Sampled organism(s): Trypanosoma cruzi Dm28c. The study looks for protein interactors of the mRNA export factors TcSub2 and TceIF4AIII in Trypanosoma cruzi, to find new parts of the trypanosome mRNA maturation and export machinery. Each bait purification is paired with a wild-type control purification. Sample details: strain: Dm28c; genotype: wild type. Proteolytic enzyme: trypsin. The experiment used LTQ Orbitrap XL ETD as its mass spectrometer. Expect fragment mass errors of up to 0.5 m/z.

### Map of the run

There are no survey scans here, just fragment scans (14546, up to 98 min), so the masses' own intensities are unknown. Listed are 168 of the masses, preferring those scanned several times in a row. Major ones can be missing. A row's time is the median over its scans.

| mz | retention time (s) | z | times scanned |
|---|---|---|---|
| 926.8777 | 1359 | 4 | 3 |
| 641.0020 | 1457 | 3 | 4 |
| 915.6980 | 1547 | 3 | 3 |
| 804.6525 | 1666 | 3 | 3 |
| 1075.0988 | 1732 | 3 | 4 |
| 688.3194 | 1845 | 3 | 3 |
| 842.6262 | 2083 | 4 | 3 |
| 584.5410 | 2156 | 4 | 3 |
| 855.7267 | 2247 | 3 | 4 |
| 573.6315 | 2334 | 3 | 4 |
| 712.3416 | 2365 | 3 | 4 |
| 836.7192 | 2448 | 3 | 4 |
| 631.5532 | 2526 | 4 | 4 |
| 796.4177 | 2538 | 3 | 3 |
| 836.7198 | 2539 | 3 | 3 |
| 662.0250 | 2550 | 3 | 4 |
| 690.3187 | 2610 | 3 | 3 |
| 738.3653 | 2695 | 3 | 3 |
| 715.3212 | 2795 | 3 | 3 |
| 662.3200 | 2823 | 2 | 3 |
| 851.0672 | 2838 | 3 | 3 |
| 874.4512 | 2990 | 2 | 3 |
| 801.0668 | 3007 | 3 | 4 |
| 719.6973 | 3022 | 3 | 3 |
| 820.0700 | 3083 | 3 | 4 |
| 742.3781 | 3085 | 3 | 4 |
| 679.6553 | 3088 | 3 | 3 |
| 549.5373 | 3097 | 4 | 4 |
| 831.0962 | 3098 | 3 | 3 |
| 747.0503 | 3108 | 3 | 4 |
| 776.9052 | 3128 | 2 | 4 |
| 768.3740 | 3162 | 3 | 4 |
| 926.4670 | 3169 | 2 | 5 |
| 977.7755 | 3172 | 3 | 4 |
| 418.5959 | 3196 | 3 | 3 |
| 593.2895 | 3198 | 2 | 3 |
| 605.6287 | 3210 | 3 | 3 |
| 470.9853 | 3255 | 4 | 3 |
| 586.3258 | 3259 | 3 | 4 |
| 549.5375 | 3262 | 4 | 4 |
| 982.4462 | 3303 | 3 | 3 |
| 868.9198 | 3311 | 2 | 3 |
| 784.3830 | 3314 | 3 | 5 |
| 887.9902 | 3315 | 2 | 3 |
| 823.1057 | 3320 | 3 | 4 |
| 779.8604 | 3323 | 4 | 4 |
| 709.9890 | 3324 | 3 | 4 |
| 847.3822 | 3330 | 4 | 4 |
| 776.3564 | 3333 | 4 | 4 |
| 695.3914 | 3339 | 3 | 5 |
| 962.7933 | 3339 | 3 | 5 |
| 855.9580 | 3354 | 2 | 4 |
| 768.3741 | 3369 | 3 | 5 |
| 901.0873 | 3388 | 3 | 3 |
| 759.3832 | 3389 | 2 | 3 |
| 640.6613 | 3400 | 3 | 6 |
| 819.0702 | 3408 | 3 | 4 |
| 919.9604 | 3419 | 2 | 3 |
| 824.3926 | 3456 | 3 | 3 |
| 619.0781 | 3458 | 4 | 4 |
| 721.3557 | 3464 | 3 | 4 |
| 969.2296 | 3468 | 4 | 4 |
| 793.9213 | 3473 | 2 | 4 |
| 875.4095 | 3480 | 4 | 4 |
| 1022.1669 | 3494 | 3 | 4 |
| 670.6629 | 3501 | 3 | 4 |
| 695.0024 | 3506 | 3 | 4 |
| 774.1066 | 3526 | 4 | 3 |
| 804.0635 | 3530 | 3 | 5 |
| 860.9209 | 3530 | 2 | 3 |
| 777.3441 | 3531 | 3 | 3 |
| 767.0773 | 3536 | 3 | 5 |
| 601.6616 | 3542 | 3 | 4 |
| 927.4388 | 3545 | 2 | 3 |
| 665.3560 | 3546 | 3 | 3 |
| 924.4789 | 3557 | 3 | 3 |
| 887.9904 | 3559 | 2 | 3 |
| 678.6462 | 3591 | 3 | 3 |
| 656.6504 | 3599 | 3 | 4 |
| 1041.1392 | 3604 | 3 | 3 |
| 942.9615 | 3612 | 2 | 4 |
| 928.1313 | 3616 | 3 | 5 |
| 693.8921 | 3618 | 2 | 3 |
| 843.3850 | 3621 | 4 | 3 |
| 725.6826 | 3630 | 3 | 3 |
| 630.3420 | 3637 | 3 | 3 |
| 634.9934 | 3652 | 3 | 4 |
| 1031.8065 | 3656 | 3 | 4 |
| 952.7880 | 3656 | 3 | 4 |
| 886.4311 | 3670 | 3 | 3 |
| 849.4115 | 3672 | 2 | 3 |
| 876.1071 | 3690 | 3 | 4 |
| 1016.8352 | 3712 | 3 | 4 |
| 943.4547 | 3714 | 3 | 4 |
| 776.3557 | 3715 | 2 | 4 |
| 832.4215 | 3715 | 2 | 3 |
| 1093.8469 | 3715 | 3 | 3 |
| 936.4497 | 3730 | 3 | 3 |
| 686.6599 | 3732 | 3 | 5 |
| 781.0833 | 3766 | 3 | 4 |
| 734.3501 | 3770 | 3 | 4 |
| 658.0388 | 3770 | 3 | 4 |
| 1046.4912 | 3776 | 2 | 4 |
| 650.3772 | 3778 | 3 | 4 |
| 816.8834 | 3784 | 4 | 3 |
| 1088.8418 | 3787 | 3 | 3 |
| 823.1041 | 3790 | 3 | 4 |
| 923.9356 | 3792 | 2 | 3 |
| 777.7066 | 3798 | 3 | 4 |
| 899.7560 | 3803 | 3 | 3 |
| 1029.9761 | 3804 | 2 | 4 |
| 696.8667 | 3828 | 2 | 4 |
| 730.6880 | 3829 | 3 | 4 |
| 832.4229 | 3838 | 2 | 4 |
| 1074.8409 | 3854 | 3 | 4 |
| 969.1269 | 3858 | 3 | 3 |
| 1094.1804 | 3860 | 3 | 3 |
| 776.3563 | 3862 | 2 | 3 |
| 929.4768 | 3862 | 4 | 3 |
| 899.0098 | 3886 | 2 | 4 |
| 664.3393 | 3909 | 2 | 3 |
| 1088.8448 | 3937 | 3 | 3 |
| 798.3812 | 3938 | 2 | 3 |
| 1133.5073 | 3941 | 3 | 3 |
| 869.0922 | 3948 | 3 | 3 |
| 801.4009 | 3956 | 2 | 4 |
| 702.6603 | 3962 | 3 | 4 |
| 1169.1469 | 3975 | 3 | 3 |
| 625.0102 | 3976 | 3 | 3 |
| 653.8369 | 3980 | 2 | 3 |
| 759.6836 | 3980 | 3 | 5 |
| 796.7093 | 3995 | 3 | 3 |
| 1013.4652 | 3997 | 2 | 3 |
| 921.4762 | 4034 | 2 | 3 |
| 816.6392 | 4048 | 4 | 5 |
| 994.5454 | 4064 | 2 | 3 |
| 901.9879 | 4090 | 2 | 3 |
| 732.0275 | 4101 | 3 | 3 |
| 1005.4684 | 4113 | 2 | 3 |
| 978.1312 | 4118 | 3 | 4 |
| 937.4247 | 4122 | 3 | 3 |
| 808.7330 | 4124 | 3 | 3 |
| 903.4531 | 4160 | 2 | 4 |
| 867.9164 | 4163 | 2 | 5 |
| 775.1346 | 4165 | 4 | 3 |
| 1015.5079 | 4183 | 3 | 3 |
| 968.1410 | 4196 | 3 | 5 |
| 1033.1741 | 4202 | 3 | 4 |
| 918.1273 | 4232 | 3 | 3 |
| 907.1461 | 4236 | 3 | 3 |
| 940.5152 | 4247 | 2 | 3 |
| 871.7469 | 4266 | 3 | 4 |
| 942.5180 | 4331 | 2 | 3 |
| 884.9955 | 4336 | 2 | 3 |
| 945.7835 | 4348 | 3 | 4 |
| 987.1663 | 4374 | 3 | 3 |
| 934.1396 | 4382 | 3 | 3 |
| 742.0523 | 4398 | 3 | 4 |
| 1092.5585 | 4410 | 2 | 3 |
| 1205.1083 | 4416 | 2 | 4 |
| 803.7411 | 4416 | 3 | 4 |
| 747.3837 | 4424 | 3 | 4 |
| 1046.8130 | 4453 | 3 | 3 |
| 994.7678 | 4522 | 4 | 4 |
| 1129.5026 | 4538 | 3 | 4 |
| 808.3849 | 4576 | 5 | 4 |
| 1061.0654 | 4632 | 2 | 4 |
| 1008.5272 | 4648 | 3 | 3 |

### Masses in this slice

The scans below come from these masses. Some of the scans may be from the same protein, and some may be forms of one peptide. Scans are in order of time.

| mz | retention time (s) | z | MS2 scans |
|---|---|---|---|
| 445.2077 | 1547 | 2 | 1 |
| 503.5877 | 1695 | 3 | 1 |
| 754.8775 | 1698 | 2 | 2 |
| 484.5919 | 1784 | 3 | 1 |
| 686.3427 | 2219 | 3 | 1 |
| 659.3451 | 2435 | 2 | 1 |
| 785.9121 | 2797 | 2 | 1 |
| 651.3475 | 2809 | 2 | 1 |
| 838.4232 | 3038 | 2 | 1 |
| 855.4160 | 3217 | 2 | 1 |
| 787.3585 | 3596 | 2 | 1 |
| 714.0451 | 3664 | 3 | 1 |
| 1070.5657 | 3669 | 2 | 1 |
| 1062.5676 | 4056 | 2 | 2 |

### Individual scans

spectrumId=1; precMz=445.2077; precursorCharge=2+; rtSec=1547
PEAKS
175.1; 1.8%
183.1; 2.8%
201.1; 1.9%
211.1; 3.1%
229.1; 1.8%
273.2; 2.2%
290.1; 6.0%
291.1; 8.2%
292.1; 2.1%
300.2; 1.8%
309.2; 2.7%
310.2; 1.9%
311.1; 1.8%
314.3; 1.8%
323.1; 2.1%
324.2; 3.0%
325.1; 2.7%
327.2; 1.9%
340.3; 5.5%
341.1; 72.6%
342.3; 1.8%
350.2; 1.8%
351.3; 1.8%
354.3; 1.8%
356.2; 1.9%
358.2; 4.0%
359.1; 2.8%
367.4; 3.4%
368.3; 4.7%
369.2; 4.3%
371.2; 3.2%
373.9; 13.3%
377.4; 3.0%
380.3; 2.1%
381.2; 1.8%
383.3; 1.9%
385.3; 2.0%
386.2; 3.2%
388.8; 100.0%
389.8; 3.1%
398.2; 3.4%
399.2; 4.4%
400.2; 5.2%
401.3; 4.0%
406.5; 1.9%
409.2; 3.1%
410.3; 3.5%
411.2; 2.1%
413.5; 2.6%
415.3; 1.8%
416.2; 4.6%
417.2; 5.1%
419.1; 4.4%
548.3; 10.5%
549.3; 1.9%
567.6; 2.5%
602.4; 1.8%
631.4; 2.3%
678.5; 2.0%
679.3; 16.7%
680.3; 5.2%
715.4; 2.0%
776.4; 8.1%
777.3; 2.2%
Shortlist:
1. LPMEEDR (confidence 99%)
What each peak is:
388.8,y6^2
679.3,y5
548.3,y4
776.4,y6
290.1,y2
680.3,y5+i
419.1,y3
211.1,b2
324.2,b3-H2O
183.1,a2
777.3,y6+i
273.2,y2-NH3
549.3,y4+i

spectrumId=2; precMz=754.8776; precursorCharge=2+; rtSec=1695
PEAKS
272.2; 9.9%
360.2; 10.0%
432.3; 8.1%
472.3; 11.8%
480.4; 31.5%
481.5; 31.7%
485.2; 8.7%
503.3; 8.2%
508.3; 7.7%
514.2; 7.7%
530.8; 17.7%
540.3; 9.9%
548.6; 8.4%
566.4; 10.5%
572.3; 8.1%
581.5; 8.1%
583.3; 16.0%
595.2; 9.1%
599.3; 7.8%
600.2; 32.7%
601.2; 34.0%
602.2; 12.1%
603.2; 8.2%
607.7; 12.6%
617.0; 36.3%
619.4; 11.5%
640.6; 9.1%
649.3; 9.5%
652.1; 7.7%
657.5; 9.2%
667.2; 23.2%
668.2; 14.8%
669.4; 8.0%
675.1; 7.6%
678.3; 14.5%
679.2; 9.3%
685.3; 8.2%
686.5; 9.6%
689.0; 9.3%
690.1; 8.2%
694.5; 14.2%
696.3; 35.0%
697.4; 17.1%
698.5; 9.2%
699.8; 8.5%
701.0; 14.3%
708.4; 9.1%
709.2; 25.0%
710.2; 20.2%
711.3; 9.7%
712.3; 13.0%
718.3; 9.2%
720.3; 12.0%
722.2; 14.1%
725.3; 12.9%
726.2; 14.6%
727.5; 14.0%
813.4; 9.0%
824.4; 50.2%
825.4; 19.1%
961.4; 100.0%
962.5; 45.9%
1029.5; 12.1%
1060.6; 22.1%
Shortlist:
1. LYTAVHQTDAYAR (confidence 99%)
What each peak is:
961.4,y8
824.4,y7
962.5,y8+i
617.0,y11^2
696.3,y6
481.5,y8^2
480.4,y4
1060.6,y9
825.4,y7+i
530.8,y9^2
697.4,y6+i
678.3,y6-H2O
1029.5,b9
566.4,y10^2
360.2,b3-H2O
595.2,y5
813.4,b7
685.3,b6

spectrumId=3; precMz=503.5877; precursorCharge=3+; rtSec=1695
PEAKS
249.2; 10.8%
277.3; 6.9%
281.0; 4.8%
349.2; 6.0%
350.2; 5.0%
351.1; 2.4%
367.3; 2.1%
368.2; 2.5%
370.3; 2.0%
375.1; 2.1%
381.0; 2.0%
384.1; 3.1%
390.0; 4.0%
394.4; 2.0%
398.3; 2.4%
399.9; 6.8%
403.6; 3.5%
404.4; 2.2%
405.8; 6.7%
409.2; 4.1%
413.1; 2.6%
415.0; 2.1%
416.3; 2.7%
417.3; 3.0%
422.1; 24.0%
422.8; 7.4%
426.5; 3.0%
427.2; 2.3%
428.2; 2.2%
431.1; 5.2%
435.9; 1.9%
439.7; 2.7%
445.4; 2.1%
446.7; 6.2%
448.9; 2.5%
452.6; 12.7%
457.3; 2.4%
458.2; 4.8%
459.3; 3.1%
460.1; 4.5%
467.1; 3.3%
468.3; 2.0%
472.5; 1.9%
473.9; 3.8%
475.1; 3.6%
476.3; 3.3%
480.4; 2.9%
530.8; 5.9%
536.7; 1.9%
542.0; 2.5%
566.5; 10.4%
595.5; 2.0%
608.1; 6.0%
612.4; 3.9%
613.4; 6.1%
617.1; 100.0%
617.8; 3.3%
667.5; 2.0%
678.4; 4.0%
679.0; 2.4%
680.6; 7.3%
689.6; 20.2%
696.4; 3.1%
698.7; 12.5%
Shortlist:
1. LYTAVHQTDAYAR (confidence 99%)
What each peak is:
617.1,y11^2
689.6,y12-H2O^2
698.7,y12^2
249.2,a2
566.5,y10^2
409.2,y3

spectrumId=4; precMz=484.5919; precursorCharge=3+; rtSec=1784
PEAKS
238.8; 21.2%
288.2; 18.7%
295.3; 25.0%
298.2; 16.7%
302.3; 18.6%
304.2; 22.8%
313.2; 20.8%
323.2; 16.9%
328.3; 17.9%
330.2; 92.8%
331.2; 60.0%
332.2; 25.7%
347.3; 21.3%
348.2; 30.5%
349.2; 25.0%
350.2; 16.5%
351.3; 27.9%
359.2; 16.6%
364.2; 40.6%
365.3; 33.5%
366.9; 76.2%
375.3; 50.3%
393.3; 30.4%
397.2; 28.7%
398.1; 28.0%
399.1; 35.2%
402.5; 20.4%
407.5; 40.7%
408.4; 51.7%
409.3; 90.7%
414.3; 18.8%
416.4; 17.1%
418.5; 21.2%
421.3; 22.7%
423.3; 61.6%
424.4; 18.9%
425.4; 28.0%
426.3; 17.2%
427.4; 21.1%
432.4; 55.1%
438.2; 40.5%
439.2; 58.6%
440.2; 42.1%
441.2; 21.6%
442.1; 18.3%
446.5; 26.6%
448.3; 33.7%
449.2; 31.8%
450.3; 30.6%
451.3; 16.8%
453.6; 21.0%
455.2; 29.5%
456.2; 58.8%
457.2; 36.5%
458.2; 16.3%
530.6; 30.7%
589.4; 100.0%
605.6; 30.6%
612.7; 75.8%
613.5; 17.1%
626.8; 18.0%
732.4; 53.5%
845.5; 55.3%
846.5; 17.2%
Shortlist:
1. ELGHQQGLITAER (confidence 98%)
What each peak is:
589.4,y5
432.4,b8^2
375.3,y3
605.6,y11^2
295.3,y5^2
304.2,y2
347.3,b6^2
238.8,y4^2

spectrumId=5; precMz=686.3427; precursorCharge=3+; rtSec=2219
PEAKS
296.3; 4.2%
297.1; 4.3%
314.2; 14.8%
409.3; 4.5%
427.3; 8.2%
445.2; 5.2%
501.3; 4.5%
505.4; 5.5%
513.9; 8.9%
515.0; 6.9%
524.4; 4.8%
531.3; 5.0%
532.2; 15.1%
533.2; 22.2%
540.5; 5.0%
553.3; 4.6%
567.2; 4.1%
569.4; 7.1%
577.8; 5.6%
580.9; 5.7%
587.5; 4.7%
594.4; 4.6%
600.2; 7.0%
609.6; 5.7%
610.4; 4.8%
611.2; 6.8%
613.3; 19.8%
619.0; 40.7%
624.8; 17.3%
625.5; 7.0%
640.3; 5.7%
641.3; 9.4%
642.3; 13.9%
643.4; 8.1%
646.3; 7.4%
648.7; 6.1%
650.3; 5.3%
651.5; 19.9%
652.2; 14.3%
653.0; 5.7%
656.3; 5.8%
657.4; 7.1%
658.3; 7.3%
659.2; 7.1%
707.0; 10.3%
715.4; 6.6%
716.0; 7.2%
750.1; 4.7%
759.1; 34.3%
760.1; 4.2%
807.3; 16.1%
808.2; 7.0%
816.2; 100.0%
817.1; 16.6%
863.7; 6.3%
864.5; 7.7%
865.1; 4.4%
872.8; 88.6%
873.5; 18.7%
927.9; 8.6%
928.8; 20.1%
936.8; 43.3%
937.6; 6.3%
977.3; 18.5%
Shortlist:
1. NAQLNSQFQEAHTNLSVR (confidence 90%)
What each peak is:
816.2,y14^2
872.8,y15^2
936.8,y16^2
759.1,y13^2
651.5,y11^2
624.8,y16^3
314.2,b3
642.3,y11-H2O^2 or y17-H2O^3
513.9,y9^2
427.3,b4
611.2,b6-NH3
715.4,y12^2
577.8,y10^2
297.1,b3-NH3

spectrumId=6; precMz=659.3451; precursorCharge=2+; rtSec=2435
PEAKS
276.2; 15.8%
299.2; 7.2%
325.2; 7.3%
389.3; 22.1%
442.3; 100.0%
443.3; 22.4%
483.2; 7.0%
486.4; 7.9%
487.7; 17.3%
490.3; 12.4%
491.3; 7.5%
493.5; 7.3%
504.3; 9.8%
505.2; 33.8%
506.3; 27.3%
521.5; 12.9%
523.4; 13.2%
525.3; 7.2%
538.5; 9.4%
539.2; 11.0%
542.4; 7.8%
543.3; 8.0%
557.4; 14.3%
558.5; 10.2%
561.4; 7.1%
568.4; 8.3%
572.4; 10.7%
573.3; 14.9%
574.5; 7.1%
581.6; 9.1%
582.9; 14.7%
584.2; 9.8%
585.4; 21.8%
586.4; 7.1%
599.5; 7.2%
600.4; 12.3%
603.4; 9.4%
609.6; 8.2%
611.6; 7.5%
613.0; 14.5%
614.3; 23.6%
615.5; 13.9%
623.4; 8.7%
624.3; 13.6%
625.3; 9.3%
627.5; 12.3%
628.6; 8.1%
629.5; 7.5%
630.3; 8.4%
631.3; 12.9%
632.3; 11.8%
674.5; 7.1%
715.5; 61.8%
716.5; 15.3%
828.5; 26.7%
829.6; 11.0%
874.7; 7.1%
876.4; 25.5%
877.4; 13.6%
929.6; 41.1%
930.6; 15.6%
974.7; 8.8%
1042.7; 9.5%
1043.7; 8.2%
Shortlist:
1. M[Oxidation]QLTIASDPGIR (confidence 99%)
What each peak is:
442.3,y4
715.5,y7
929.6,y9
828.5,y8
876.4,b8
443.3,y4+i
389.3,b3
585.4,b5-H2O
276.2,b2
930.6,y9+i
716.5,y7+i
557.4,y5
877.4,b8+i
490.3,b4
829.6,y8+i
1042.7,y10
603.4,b5
674.5,b6

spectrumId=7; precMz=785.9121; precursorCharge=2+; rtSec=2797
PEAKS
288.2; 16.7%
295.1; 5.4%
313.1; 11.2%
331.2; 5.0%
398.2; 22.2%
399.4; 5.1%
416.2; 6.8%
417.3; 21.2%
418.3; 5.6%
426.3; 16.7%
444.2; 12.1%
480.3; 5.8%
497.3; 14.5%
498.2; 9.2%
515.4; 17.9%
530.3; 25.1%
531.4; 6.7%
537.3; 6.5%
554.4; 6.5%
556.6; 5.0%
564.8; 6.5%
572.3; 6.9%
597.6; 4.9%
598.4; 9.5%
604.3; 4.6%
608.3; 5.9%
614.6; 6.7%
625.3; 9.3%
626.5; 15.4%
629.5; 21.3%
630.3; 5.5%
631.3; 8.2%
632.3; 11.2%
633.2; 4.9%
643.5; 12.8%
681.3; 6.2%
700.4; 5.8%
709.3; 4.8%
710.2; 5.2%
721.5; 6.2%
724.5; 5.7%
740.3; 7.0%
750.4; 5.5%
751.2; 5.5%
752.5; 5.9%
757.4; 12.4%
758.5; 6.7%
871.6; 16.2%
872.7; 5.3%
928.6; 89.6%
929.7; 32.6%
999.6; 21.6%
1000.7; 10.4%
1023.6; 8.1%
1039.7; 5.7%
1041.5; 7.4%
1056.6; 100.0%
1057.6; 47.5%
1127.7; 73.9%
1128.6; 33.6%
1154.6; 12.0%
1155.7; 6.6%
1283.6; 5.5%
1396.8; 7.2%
Shortlist:
1. ESNIAGAGNQVLELR (confidence 99%)
What each peak is:
1056.6,y10
928.6,y8
1127.7,y11
1057.6,y10+i
1128.6,y11+i
929.7,y8+i
530.3,y4
999.6,y9
629.5,y5
417.3,y3
515.4,b5
288.2,y2
426.3,b4-H2O
871.6,y7
497.3,b5-H2O
757.4,y6
444.2,b4
1154.6,b12
313.1,b3-H2O
1000.7,y9+i
625.3,b7-H2O
1023.6,b11-H2O
1041.5,b11
1396.8,b14
572.3,b6
416.2,a4
531.4,y4+i
758.5,y6+i
1155.7,b12+i
554.4,b6-H2O
721.5,y14^2
700.4,b8
1039.7,y10-NH3
418.3,y3+i
1283.6,b13
630.3,y5+i
872.7,y7+i
331.2,b3

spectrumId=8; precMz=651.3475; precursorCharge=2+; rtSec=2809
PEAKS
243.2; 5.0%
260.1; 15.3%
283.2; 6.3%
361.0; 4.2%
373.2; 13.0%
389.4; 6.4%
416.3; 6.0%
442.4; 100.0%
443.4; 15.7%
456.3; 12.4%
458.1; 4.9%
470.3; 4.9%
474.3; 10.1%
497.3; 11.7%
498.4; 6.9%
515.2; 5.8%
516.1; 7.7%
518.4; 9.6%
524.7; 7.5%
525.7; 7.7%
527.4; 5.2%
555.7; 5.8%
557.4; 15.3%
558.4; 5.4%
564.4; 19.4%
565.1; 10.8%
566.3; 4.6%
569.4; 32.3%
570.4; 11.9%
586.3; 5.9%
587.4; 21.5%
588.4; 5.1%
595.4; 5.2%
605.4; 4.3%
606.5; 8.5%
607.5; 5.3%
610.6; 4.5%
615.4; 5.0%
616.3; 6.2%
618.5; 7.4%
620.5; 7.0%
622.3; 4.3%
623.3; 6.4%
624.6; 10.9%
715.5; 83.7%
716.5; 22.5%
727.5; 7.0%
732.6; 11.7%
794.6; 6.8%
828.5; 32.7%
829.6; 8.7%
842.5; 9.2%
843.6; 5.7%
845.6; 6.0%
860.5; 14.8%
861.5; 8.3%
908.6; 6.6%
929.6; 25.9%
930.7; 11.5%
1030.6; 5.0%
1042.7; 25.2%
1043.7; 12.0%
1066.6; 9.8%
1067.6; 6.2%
Compared with scan 6, this peptide measures about 16.00 Da lighter. Recurring here: scan 6's y4, y5, y7, y8, y9 and y10. Moved by the same mass: scan 6's b2 to 260.1, b3 to 373.2, b4 to 474.3, b5 to 587.4, b8 to 860.5.
Shortlist:
1. MQLTIASDPGIR (confidence 99%)
What each peak is:
442.4,y4
715.5,y7
828.5,y8
569.4,b5-H2O
929.6,y9
1042.7,y10
716.5,y7+i
587.4,b5
443.4,y4+i
557.4,y5
260.1,b2
860.5,b8
373.2,b3
456.3,b4-H2O
1043.7,y10+i
930.7,y9+i
474.3,b4
842.5,b8-H2O
829.6,y8+i
861.5,b8+i
727.5,b7-H2O
558.4,y5+i
588.4,b5+i
243.2,b2-NH3

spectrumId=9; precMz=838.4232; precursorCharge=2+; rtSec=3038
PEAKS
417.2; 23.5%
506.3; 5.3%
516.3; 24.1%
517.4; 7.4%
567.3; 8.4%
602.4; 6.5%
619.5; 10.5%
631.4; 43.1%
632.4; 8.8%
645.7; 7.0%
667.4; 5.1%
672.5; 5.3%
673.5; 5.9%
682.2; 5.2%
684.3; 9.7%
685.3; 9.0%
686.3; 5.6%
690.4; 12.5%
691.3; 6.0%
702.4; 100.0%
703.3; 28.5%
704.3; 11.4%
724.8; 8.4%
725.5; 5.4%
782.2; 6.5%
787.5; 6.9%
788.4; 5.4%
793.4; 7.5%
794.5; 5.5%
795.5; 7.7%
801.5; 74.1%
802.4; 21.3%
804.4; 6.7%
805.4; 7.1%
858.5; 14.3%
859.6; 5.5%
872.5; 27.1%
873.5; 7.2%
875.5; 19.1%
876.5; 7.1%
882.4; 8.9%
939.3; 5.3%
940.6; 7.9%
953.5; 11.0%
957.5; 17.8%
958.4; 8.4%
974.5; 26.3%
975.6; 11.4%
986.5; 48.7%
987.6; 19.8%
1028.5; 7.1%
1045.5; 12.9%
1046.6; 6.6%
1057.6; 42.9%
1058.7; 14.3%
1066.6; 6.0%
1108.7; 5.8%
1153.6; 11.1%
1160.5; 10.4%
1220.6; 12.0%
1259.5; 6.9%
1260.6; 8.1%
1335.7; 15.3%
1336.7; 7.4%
Shortlist:
1. LNIDYANAVADVQNR (confidence 99%)
What each peak is:
702.4,y6
801.5,y7
986.5,y9
631.4,y5
1057.6,y10
703.3,y6+i
872.5,y8
974.5,b9
516.3,y4
417.2,y3
802.4,y7+i
987.6,y9+i
875.5,b8
957.5,b9-NH3
1335.7,y12
1058.7,y10+i
1045.5,b10
690.4,b6
1220.6,y11
975.6,b9+i
619.5,b5
1160.5,b11
684.3,y6-H2O
632.4,y5+i
724.8,y13^2
958.4,b9-NH3+i
517.4,y4+i
1336.7,y12+i
873.5,y8+i
1028.5,b10-NH3
876.5,b8+i
787.5,b7-NH3
1259.5,b12
804.4,b7
1046.6,b10+i
602.4,b5-NH3
691.3,b6+i

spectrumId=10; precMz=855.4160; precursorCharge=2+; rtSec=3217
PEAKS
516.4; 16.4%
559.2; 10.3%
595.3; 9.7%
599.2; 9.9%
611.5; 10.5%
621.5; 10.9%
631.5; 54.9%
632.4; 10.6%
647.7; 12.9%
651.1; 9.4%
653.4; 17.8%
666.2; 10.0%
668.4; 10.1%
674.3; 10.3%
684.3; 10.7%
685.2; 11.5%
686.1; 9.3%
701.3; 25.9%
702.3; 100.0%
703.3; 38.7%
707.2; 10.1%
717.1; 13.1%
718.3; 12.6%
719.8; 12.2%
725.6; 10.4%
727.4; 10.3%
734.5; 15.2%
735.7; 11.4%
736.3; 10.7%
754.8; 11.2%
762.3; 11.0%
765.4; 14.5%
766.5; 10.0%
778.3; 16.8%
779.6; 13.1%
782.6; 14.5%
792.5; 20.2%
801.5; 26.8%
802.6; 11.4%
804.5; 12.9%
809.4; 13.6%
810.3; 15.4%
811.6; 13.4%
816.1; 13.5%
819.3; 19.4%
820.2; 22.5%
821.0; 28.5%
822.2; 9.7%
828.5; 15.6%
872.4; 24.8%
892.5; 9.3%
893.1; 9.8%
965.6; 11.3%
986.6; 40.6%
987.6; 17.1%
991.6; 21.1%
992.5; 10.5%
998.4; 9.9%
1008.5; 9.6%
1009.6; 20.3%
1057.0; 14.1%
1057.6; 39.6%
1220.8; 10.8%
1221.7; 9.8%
Shortlist:
1. LNFDYANAVADVQNR (confidence 99%)
What each peak is:
702.3,y6
631.5,y5
986.6,y9
1057.6,y10
703.3,y6+i
801.5,y7
872.4,y8
991.6,b9-NH3
653.4,b5
987.6,y9+i
516.4,y4
802.6,y7+i
632.4,y5+i
992.5,b9-NH3+i
668.4,y12^2
1008.5,b9
892.5,b8-NH3

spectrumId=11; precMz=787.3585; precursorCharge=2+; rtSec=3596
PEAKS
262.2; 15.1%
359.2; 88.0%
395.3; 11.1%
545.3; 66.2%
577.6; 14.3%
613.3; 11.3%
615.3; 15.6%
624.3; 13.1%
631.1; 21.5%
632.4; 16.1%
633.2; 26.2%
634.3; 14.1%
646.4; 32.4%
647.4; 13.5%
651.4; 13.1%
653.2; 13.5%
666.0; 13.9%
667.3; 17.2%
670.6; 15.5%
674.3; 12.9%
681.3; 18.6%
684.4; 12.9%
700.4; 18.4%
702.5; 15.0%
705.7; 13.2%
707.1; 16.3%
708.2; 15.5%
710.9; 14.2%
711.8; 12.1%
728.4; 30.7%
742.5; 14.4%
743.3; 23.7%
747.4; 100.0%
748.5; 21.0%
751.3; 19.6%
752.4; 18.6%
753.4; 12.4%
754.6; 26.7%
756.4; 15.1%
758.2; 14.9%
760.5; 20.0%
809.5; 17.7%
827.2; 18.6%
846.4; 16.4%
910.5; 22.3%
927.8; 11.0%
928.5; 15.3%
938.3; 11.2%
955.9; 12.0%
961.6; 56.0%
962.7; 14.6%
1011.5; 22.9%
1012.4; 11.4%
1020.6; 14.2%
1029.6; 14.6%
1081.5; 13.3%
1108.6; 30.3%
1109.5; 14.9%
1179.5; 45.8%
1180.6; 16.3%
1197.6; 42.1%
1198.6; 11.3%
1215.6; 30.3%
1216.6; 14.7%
Shortlist:
1. SFC[Carbamidomethyl]AFDVTTWPSR (confidence 99%)
What each peak is:
747.4,y6
359.2,y3
545.3,y4
961.6,y8
1179.5,y10
1197.6,b10-H2O
646.4,y5
728.4,b6
1108.6,y9
1215.6,b10
1011.5,b9-H2O
910.5,b8-H2O
748.5,y6+i
846.4,y7
1180.6,y10+i
928.5,b8
262.2,y2
1109.5,y9+i
1216.6,b10+i
1029.6,b9
962.7,y8+i
647.4,y5+i
1012.4,b9-H2O+i
613.3,b5
1198.6,b10-H2O+i
395.3,b3

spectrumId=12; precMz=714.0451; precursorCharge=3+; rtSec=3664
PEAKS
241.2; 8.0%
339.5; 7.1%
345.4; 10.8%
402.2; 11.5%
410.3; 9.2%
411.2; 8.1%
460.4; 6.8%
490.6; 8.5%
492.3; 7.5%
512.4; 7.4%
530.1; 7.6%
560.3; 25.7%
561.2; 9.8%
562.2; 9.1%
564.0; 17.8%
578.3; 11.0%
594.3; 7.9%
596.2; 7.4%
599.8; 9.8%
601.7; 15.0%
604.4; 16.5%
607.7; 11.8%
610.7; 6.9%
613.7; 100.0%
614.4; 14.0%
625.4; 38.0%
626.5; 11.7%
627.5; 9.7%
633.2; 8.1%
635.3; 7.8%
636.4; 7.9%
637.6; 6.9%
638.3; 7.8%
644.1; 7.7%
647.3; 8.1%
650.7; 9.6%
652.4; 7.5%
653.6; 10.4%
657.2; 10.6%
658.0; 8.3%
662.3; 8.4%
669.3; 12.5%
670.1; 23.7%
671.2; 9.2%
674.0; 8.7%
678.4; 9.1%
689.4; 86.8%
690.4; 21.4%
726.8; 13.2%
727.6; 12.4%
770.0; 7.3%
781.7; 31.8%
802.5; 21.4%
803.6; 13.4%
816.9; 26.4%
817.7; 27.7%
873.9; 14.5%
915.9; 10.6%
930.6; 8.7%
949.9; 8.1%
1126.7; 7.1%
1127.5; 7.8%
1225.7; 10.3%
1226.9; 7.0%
Shortlist:
1. APQIPNFETQVLLPAM[Oxidation]GAAR (confidence 90%)
What each peak is:
613.7,b11^2
689.4,y7
817.7,y15^2
670.1,b12^2
802.5,y8
690.4,y7+i
564.0,b10^2
604.4,b6-NH3 or b11-H2O^2
803.6,y8+i
726.8,b13^2
345.4,y7^2
1225.7,b11
410.3,b4
1126.7,b10
1226.9,b11+i

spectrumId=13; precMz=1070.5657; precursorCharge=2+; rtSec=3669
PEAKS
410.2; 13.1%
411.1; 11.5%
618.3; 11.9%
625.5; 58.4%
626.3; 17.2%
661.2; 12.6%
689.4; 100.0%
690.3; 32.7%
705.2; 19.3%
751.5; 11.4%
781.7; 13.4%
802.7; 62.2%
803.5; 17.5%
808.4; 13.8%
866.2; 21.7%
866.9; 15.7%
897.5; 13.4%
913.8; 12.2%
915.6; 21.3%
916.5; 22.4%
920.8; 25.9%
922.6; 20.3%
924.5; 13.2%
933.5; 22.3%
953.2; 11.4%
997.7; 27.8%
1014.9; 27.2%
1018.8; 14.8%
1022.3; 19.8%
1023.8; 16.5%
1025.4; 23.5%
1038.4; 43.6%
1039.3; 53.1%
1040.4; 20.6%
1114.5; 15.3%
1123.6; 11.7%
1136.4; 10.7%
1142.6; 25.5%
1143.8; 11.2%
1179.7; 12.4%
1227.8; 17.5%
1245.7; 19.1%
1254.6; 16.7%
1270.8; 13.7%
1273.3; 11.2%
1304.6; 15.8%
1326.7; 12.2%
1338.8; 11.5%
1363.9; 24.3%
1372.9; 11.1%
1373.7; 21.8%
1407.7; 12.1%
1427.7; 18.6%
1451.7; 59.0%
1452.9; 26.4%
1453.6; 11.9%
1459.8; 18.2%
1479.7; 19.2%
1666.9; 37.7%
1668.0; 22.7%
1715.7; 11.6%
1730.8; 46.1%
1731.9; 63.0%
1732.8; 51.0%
Same neutral mass as scan 12, in a different charge state and at about the same time. Recurring here: scan 12's b4, y7 and y8.
Shortlist:
1. APQIPNFETQVLLPAM[Oxidation]GAAR (confidence 85%)
What each peak is:
689.4,y7
802.7,y8
1451.7,b13
1730.8,y16
690.3,y7+i
1142.6,y11
866.2,y16^2
915.6,y9
922.6,y17^2
803.5,y8+i
897.5,b8
410.2,b4
1338.8,b12
751.5,b7-NH3
1372.9,y13

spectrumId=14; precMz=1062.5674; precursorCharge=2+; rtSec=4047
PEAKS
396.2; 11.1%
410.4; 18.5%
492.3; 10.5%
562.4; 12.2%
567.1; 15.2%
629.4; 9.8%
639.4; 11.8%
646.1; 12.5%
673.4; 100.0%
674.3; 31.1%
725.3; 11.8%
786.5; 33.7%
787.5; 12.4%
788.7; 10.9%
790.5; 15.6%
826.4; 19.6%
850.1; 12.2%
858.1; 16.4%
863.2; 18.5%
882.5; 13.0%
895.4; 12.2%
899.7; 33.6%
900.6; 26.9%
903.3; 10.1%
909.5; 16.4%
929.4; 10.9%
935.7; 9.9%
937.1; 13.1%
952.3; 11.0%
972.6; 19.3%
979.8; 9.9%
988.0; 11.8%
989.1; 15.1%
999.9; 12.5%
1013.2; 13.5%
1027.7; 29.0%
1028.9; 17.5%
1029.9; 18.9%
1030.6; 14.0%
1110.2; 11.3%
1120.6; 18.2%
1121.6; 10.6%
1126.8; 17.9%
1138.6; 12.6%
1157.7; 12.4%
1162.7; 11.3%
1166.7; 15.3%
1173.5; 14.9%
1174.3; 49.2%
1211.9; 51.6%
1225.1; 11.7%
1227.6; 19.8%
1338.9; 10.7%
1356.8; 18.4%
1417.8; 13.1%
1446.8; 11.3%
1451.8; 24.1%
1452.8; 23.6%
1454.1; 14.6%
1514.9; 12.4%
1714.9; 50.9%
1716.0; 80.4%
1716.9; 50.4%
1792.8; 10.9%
Relative to scan 12, this peptide measures about 15.99 Da lighter. Shared peaks include that scan's b4. Moved by the same mass: scan 12's y7 to 673.4, y8 to 786.5.
Shortlist:
1. APQIPNFETQVLLPAMGAAR (confidence 90%)
What each peak is:
673.4,y7
1714.9,y16
786.5,y8
899.7,y9
674.3,y7+i
1451.8,b13
1452.8,b13+i
1227.6,y12
410.4,b4
1356.8,y13
1126.8,y11 or b10
858.1,y16^2
882.5,y9-NH3
787.5,y8+i
1338.9,b12

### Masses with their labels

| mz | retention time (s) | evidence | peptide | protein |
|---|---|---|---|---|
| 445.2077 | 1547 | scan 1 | LPMEEDR | Uncharacterized protein (V5BGB6) |
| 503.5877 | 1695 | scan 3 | LYTAVHQTDAYAR | Uncharacterized protein (V5BGB6) |
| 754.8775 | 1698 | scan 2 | LYTAVHQTDAYAR | Uncharacterized protein (V5BGB6) |
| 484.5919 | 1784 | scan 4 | ELGHQQGLITAER | Uncharacterized protein (V5BGB6) |
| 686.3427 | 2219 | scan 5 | NAQLNSQFQEAHTNLSVR | a variant or close relative of Uncharacterized protein (V5BGB6) |
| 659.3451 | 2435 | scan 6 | M[Oxidation]QLTIASDPGIR | Uncharacterized protein (V5BGB6) |
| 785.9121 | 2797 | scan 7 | ESNIAGAGNQVLELR | Uncharacterized protein (V5BGB6) |
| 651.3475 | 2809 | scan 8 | MQLTIASDPGIR | Uncharacterized protein (V5BGB6) |
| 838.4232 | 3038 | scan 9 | LNIDYANAVADVQNR | a variant or close relative of Uncharacterized protein (V5BGB6) |
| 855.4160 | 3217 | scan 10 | LNFDYANAVADVQNR | Uncharacterized protein (V5BGB6) |
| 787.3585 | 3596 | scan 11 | SFC[Carbamidomethyl]AFDVTTWPSR | Uncharacterized protein (V5BGB6) |
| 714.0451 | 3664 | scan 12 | APQIPNFETQVLLPAM[Oxidation]GAAR | a variant or close relative of Uncharacterized protein (V5BGB6) |
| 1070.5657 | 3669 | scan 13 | APQIPNFETQVLLPAM[Oxidation]GAAR | a variant or close relative of Uncharacterized protein (V5BGB6) |
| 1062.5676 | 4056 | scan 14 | APQIPNFETQVLLPAMGAAR | a variant or close relative of Uncharacterized protein (V5BGB6) |

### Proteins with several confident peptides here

- Scans 1, 2, 3, 4, 5, 6, 7, 8, 9, 10, 11, 12, 13 and 14: 10 peptides of Uncharacterized protein (TCDM_08698, V5BGB6) or of its close relatives.